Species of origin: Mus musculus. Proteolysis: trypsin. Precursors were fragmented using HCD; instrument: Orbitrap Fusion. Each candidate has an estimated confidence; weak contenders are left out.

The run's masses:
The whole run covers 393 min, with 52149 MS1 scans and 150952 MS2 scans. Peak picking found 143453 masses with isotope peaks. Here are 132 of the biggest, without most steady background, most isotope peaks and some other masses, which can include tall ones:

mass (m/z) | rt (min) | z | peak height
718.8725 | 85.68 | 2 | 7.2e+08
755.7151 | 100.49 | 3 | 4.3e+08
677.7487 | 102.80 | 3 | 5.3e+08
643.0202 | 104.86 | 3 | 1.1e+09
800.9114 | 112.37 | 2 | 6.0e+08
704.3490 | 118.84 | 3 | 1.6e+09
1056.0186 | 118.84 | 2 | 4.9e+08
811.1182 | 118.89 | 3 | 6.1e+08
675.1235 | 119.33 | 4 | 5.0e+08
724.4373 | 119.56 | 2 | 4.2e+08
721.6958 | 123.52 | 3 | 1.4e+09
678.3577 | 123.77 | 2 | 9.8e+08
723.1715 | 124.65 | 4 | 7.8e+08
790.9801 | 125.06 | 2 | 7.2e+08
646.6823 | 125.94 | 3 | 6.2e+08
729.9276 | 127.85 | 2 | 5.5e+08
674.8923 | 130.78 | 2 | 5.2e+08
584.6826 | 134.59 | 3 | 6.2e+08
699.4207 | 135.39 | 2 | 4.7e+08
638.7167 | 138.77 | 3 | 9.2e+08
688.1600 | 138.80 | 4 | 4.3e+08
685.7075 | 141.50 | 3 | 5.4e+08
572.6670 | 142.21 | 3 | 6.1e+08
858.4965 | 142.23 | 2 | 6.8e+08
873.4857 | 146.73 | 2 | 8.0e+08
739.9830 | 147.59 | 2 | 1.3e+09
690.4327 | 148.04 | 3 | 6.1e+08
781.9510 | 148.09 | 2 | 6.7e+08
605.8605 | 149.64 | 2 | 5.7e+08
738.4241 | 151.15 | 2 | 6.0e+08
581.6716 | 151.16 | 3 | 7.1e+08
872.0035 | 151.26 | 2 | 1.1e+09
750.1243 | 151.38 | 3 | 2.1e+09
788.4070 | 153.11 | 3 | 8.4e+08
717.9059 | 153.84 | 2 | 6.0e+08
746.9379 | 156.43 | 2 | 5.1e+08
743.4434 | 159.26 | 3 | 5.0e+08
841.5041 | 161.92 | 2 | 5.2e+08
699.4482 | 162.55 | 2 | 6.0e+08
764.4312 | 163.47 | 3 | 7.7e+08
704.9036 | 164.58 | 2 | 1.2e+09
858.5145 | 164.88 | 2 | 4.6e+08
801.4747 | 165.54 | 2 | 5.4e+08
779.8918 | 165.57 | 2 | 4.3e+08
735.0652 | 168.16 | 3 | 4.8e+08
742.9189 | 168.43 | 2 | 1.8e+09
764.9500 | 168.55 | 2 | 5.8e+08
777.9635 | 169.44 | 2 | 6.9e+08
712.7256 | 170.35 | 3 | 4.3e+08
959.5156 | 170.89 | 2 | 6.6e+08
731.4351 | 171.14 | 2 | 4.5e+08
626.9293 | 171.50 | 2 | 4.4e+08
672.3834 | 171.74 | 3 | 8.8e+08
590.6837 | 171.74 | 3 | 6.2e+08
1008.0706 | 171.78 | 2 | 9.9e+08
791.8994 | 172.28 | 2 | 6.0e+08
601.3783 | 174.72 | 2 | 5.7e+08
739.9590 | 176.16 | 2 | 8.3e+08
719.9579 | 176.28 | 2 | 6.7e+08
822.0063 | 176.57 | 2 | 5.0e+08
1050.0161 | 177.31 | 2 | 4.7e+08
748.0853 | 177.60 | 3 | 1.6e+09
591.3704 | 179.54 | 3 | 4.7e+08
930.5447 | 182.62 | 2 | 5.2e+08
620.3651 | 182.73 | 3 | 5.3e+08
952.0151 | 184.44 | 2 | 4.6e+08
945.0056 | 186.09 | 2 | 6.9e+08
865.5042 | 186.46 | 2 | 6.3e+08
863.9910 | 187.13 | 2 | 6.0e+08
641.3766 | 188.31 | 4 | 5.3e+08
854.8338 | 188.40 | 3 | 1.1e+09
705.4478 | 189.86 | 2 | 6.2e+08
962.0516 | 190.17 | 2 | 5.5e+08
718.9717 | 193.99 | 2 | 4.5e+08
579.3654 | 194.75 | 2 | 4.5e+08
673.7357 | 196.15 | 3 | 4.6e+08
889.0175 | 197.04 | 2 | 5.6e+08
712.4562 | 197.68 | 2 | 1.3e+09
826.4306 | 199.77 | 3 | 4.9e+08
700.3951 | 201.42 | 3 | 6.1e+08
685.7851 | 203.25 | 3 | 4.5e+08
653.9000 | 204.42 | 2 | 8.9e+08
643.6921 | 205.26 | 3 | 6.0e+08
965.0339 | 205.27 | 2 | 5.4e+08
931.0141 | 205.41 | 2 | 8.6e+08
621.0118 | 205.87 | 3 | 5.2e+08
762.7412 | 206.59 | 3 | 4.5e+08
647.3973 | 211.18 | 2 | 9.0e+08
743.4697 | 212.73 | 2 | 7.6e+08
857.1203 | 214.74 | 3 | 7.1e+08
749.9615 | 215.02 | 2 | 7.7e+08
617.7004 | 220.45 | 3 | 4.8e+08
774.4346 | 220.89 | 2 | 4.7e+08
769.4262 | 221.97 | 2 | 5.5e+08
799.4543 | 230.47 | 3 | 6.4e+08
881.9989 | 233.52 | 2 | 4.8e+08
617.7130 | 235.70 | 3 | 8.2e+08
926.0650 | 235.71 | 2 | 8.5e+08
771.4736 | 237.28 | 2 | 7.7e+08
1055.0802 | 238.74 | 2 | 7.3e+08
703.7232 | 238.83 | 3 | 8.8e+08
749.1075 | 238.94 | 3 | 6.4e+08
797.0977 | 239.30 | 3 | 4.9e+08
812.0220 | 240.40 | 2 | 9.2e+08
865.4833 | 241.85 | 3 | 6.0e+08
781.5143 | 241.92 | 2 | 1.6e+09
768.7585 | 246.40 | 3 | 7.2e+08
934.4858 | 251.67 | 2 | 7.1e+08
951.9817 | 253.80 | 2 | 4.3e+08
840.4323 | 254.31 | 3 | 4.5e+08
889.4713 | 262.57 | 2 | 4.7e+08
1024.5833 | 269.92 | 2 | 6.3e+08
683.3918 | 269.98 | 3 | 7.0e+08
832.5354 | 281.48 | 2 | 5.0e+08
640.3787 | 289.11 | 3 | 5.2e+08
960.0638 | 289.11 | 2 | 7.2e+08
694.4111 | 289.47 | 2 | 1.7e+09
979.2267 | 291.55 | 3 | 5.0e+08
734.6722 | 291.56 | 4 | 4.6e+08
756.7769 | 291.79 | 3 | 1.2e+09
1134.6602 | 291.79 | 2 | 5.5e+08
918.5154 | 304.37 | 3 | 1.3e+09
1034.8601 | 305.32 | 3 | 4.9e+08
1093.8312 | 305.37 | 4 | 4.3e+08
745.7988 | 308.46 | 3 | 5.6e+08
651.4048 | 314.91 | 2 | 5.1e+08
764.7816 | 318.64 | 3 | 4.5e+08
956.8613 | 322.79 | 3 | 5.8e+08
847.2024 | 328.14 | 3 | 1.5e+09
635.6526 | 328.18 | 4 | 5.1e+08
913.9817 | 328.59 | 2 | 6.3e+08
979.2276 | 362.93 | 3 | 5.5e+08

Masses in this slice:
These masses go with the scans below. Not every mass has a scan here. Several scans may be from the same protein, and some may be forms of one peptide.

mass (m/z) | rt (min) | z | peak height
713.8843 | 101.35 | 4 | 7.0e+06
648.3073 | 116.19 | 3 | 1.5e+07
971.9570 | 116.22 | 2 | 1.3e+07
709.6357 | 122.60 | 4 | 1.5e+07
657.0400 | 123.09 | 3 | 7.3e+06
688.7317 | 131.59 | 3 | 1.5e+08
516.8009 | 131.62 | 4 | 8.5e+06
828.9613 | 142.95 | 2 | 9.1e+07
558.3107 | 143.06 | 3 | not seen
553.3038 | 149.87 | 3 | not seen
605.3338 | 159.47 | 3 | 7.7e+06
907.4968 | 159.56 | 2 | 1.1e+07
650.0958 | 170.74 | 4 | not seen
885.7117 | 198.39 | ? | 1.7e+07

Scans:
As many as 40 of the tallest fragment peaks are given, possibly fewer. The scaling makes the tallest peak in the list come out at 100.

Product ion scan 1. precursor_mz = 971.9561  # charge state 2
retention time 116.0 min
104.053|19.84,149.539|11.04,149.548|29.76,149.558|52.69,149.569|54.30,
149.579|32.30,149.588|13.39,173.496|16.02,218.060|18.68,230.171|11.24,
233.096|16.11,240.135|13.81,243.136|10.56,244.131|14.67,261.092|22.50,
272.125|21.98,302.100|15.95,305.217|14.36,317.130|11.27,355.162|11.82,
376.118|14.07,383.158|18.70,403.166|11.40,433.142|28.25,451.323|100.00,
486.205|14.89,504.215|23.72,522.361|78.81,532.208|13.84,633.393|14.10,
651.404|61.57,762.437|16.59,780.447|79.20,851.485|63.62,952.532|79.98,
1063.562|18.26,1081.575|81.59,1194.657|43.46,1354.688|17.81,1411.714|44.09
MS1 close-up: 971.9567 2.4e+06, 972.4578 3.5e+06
Explained peaks: 451.32 y1+ +K(+304.21), 522.36 y2+ +A, 651.40 y3+ +E, 780.45 y4+ +E, 851.49 y5+ +A, 952.53 y6+ +T, 1081.58 y7+ +E, 1194.66 y8+ +L, 1354.69 y9+ +C(+57.02), 1411.71 y10+ +G, 261.09 b2+ +ME, 376.12 b3+ +D, 433.14 b4+ +G, 532.21 b5+ +V, 633.39 y3-H2O+, 762.44 y4-H2O+, 1063.56 y7-H2O+, 233.10 a2+, 504.22 a5+, 218.06 internal GC(+57.02), 243.14 internal LE, 272.13 internal DGV, 302.10 internal EDG, 317.13 internal VGC(+57.02), 403.17 internal C(+57.02)LE, 104.05 immonium M, 305.22 whole tag
Possible identities:
1) MEDGVGC(+57.02)LETAEEAK(+304.21) (prob. 99%)
From: Myosin-9 (Myh9, Q8VDD5)

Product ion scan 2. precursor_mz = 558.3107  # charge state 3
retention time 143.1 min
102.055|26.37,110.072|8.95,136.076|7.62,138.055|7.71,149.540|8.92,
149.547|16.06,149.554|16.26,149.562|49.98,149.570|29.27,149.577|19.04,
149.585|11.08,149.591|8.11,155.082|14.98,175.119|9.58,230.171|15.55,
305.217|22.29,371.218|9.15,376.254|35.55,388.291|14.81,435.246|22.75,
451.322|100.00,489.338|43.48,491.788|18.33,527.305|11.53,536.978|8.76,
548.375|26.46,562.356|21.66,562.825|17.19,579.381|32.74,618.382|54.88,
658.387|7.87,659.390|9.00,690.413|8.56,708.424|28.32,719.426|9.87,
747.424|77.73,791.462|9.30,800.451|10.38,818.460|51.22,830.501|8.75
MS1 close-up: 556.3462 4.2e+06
Explained peaks: 451.32 y1+ +K(+304.21), 579.38 y2+ +Q, 708.42 y3+ +E, 376.25 b1+ +(+304.21)-A, 489.34 b2+ +L, 618.38 b3+ +E, 747.42 b4+ +E, 818.46 b5+ +A, 562.36 y2-NH3+, 690.41 y3-H2O+, 791.46 y4-CH4SO+, 800.45 b5-H2O+, 719.43 a4+, 536.98 parent-CH4SO+++, 102.06 immonium E, 305.22 whole tag
Possible identities:
1) (+304.21)-ALEEAM(+15.99)EQK(+304.21) (prob. 99%)
From: Myosin-9 (Myh9, Q8VDD5)

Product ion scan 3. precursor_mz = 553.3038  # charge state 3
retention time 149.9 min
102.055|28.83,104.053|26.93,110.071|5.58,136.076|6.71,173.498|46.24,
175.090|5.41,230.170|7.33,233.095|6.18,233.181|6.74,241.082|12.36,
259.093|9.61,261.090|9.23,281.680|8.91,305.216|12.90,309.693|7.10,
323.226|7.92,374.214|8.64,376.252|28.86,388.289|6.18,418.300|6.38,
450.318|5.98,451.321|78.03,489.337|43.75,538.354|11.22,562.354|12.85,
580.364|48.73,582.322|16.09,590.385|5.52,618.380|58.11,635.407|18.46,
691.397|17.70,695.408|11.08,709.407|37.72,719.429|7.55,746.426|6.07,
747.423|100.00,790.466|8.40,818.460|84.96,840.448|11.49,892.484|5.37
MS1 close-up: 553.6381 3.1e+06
Against scan 2, this peptide measures about 15.02 Da lighter. The peaks in common include that scan's b1+, b2+, b3+, b4+, b5+ and y1+.
Explained peaks: 451.32 y1+ +K(+304.21), 580.36 y2+ +Q(+0.98), 709.41 y3+ +E, 840.45 y4+ +M, 376.25 b1+ +(+304.21)-A, 489.34 b2+ +L, 618.38 b3+ +E, 747.42 b4+ +E, 818.46 b5+ +A, 562.35 y2-H2O+, 691.40 y3-H2O+, 590.39 a3+, 719.43 a4+, 790.47 a5+, 233.10 internal ME-CO, 241.08 internal EE-H2O, 259.09 internal EE, 261.09 internal ME, 102.06 immonium E, 104.05 immonium M, 305.22 whole tag
Possible identities:
1) (+304.21)-ALEEAMEQ(+0.98)K(+304.21) (prob. 99%)
From: Myosin-9 (Myh9, Q8VDD5)

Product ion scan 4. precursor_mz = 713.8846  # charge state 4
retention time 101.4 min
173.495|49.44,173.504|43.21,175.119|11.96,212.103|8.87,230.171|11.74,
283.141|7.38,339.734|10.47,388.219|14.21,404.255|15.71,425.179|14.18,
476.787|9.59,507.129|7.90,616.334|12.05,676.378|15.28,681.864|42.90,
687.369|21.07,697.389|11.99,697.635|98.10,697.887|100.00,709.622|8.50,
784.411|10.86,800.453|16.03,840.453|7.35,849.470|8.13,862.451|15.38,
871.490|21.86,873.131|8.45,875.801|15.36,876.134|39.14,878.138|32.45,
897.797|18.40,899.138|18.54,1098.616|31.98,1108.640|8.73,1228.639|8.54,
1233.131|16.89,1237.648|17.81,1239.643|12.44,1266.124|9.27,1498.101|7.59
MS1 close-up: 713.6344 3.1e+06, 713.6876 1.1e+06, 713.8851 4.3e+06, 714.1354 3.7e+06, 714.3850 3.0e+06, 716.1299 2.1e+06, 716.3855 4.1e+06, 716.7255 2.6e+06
Explained peaks: 175.12 y1+ +R, 339.73 y3++ +AK(+304.21), 404.26 y4++ +E, 1108.64 y7+ +TAE, 784.41 y11++, 862.45 y13++ +GV, 697.64 parent-CH4SO++++, 697.89 parent-CH4SO++++ M+1
Possible identities:
1) (+304.21)-K(+304.21)M(+15.99)EDGVGC(+57.02)LETAEEAK(+304.21)R with an M+1 precursor (prob. 90%)
From: Myosin-9 (Myh9, Q8VDD5)

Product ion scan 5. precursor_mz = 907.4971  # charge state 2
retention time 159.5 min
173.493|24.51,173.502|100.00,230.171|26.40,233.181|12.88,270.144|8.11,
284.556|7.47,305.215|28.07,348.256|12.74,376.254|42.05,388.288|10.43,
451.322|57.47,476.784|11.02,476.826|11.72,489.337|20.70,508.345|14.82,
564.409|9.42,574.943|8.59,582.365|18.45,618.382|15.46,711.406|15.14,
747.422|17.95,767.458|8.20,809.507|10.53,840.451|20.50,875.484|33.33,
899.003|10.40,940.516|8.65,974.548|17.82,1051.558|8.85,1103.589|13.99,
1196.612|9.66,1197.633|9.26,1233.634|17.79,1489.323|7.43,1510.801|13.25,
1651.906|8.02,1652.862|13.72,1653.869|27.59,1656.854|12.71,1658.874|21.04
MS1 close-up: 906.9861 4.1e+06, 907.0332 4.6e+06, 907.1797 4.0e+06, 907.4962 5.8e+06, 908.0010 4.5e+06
Explained peaks: 451.32 y1+ +K(+304.21), 582.37 y2+ +M, 711.41 y3+ +E, 840.45 y4+ +E, 1196.61 y7+ +Q(+0.98)QV, 376.25 b1+ +(+304.21)-A, 489.34 b2+ +L, 618.38 b3+ +E, 747.42 b4+ +Q(+0.98), 875.48 b5+ +Q, 974.55 b6+ +V, 1103.59 b7+ +E, 348.26 a1+, 305.22 whole tag
Possible identities:
1) (+304.21)-ALEQ(+0.98)QVEEMK(+304.21) (prob. 98%)
From: Myosin-9 (Myh9, Q8VDD5)

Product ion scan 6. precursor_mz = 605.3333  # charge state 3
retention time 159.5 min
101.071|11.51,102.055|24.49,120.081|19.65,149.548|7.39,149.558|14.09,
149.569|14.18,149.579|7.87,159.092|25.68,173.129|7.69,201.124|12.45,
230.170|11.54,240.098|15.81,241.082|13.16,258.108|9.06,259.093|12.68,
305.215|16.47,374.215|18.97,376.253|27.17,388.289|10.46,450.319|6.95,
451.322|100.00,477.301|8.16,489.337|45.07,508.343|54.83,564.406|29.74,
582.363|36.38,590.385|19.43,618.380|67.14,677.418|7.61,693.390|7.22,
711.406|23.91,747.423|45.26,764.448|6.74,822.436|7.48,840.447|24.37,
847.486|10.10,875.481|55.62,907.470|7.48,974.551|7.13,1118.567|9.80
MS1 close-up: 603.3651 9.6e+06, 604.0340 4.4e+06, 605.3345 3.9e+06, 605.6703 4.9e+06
The same neutral mass as scan 5, at another charge and at about the same time. Shared peaks include that scan's b3+, b4+, b5+, b6+, y1+, y2+, y3+ and y4+.
Explained peaks: 451.32 y1+ +K(+304.21), 582.36 y2+ +M, 711.41 y3+ +E, 840.45 y4+ +E, 376.25 b1+ +(+304.21)-A, 489.34 b2+ +L, 618.38 b3+ +E, 747.42 b4+ +Q(+0.98), 875.48 b5+ +Q, 974.55 b6+ +V, 693.39 y3-H2O+, 822.44 y4-H2O+, 590.39 a3+, 847.49 a5+, 241.08 internal EQ(+0.98)-H2O, 258.11 internal Q(+0.98)Q, 259.09 internal EQ(+0.98), 101.07 immonium Q, 102.06 immonium E, 305.22 whole tag
Possible identities:
1) (+304.21)-ALEQ(+0.98)QVEEMK(+304.21) (prob. 99%)
From: Myosin-9 (Myh9, Q8VDD5)

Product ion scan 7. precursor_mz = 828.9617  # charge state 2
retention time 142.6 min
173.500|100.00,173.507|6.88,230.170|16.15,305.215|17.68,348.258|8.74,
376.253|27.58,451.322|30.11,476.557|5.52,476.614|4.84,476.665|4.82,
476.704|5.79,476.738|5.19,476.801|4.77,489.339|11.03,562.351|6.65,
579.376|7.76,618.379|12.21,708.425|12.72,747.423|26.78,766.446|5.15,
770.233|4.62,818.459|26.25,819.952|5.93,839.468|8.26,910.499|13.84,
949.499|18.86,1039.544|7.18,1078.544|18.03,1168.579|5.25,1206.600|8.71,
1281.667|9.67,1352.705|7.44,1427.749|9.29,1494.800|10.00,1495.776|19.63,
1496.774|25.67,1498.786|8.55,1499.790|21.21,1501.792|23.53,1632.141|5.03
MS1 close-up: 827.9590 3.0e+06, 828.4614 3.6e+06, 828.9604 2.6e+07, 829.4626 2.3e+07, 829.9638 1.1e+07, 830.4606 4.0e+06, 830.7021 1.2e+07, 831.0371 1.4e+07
Relative to scan 3, this peptide measures about 0.98 Da lighter. Recurring here: scan 3's b1+, b2+, b3+, b4+, b5+ and y1+. Shifted by that mass: that scan's y2+ to 579.38, y3+ to 708.43, y4+ to 839.47.
Explained peaks: 451.32 y1+ +K(+304.21), 579.38 y2+ +Q, 708.43 y3+ +E, 839.47 y4+ +M, 910.50 y5+ +A, 1039.54 y6+ +E, 1168.58 y7+ +E, 1281.67 y8+ +L, 376.25 b1+ +(+304.21)-A, 489.34 b2+ +L, 618.38 b3+ +E, 747.42 b4+ +E, 818.46 b5+ +A, 949.50 b6+ +M, 1078.54 b7+ +E, 1206.60 b8+ +Q, 562.35 y2-NH3+, 348.26 a1+, 819.95 parent-H2O++, 305.22 whole tag
Possible identities:
1) (+304.21)-ALEEAMEQK(+304.21) (prob. 99%)
From: Myosin-9 (Myh9, Q8VDD5)

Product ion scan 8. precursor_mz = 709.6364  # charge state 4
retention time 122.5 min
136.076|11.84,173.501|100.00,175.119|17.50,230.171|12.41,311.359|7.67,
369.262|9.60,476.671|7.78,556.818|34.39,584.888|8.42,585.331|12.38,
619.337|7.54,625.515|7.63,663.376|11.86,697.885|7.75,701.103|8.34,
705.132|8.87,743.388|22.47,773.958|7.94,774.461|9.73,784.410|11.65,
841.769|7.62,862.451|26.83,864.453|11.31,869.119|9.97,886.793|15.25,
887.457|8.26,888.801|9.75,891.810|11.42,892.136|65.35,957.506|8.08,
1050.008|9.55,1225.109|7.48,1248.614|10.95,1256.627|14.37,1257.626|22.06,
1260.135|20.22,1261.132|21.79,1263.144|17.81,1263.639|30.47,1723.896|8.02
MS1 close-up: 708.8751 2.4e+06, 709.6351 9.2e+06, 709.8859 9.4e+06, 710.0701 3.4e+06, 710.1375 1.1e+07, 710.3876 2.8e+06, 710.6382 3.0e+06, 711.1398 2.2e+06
Explained peaks: 175.12 y1+ +R, 619.34 y8++, 784.41 y11++ +GC(+57.02)L, 1723.90 y13+ +GV, 862.45 y13++, 1050.01 y16++ +MED, 369.26 b1++ +(+304.21)-K(+304.21), 556.82 b4++ +MED, 585.33 b5++ +G, 663.38 b7++ +VG, 743.39 b8++ +C(+57.02), 864.45 b10++ +LE, 705.13 parent-H2O++++
Possible identities:
1) (+304.21)-K(+304.21)MEDGVGC(+57.02)LETAEEAK(+304.21)R (prob. 99%)
From: Myosin-9 (Myh9, Q8VDD5)

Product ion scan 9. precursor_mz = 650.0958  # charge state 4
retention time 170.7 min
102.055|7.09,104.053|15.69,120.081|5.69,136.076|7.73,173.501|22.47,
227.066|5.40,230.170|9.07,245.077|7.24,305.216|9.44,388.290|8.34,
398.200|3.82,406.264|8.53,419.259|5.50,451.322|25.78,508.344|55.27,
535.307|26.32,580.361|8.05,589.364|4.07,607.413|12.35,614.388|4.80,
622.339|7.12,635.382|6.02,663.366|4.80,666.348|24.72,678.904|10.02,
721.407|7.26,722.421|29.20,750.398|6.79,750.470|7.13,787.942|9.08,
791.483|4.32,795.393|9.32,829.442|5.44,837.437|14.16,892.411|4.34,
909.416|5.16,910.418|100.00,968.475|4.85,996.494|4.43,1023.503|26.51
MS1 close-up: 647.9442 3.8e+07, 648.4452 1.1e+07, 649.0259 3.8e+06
Explained peaks: 451.32 y1+ +K(+304.21), 508.34 y2+ +G, 607.41 y3+ +V, 678.90 y7++, 722.42 y8++ +S, 787.94 y9++ +M, 406.26 b1+ +(+304.21)-T, 535.31 b2+ +E, 666.35 b3+ +M, 795.39 b4+ +E, 910.42 b5+ +D, 1023.50 b6+ +L, 892.41 b5-H2O+, 227.07 internal ED-H2O, 245.08 internal ED, 663.37 internal K(+304.21)DD, 750.40 internal SK(+304.21)DD, 102.06 immonium E, 104.05 immonium M, 305.22 whole tag
Possible identities:
1) (+304.21)-TEMEDLMSSK(+304.21)DDVGK(+304.21) (prob. 99%)
From: Myosin-9 (Myh9, Q8VDD5)

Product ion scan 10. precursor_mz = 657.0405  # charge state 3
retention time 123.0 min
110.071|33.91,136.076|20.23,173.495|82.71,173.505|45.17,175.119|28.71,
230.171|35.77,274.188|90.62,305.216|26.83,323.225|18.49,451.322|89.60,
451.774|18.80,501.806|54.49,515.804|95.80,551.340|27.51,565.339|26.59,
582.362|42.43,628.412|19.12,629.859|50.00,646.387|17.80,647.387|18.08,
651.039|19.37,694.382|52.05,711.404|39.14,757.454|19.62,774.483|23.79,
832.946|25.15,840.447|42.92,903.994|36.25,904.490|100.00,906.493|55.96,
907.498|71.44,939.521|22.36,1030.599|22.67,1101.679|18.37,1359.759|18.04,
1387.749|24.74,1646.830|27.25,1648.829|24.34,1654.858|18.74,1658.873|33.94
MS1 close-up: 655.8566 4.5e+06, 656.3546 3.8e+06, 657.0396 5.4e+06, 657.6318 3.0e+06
Against scan 5, the neutral mass is about 155.12 Da heavier. Shared peaks include that scan's y1+, y2+, y3+ and y4+. Shifted by that mass: that scan's b5+ to 1030.60 (b6+ here).
Explained peaks: 451.32 y1+ +K(+304.21), 582.36 y2+ +M, 711.40 y3+ +E, 840.45 y4+ +E, 939.52 y5+ +V, 323.23 b3++ +(+304.21)-RAL, 774.48 b4+ +E, 451.77 b5++ +Q, 1030.60 b6+ +Q, 515.80 b6++, 565.34 b7++ +V, 629.86 b8++ +E, 1387.75 b9+ +E, 694.38 b9++, 628.41 b3-NH3+, 757.45 b4-NH3+, 1359.76 a9+, 651.04 parent-H2O+++, 305.22 whole tag
Possible identities:
1) (+304.21)-RALEQQVEEMK(+304.21) (prob. 99%)
From: Myosin-9 (Myh9, Q8VDD5)

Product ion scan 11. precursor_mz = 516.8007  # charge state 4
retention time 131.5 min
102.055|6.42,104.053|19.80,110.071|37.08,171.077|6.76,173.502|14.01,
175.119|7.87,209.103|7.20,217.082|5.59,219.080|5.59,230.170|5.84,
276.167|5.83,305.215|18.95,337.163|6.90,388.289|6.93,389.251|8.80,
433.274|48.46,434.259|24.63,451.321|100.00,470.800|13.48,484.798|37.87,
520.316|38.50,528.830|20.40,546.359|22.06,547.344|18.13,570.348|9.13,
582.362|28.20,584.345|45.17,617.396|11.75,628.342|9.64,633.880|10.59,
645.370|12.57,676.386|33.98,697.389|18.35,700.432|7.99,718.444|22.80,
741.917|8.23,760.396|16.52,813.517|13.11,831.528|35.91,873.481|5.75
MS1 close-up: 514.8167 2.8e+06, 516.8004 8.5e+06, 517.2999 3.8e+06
Explained peaks: 451.32 y1+ +K(+304.21), 582.36 y2+ +M, 697.39 y3+ +D, 433.27 b1+ +(+304.21)-Q, 546.36 b2+ +I, 617.40 b3+ +A, 718.44 b4+ +T, 831.53 b5+ +L, 484.80 b6++ +H, 520.32 b7++ +A, 584.35 b8++ +Q, 633.88 b9++ +V, 741.92 b11++ +TD, 700.43 b4-H2O+, 813.52 b5-H2O+, 209.10 internal HA, 217.08 internal TD, 337.16 internal HAQ, 104.05 immonium M, 110.07 immonium H, 305.22 whole tag
Possible identities:
1) (+304.21)-QIATLHAQVTDMK(+304.21) (prob. 99%)
From: Myosin-9 (Myh9, Q8VDD5)

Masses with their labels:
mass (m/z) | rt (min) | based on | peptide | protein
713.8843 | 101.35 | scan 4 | (+304.21)-K(+304.21)M(+15.99)EDGVGC(+57.02)LETAEEAK(+304.21)R with an M+1 precursor | Myh9
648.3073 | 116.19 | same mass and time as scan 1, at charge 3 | MEDGVGC(+57.02)LETAEEAK(+304.21) | Myh9
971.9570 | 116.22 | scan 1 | MEDGVGC(+57.02)LETAEEAK(+304.21) | Myh9
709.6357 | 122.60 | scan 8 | (+304.21)-K(+304.21)MEDGVGC(+57.02)LETAEEAK(+304.21)R | Myh9
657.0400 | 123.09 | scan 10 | (+304.21)-RALEQQVEEMK(+304.21) | Myh9
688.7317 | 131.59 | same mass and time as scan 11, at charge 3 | (+304.21)-QIATLHAQVTDMK(+304.21) | Myh9
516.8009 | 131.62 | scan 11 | (+304.21)-QIATLHAQVTDMK(+304.21) | Myh9
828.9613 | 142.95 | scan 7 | (+304.21)-ALEEAMEQK(+304.21) | Myh9
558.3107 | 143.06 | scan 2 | (+304.21)-ALEEAM(+15.99)EQK(+304.21) | Myh9
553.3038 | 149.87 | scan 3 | (+304.21)-ALEEAMEQ(+0.98)K(+304.21) | Myh9
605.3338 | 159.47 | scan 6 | (+304.21)-ALEQ(+0.98)QVEEMK(+304.21) | Myh9
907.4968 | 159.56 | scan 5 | (+304.21)-ALEQ(+0.98)QVEEMK(+304.21) | Myh9
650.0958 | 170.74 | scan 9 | (+304.21)-TEMEDLMSSK(+304.21)DDVGK(+304.21) | Myh9
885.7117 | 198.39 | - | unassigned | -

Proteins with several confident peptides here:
- Scans 1, 2, 3, 4, 5, 6, 7, 8, 9, 10 and 11: 7 peptides of Myosin-9 (Myh9, Q8VDD5). These scans cover residues 1358-1370, 1372-1388, 1484-1492, 1504-1518 and 1528-1538 of its 1960 residues.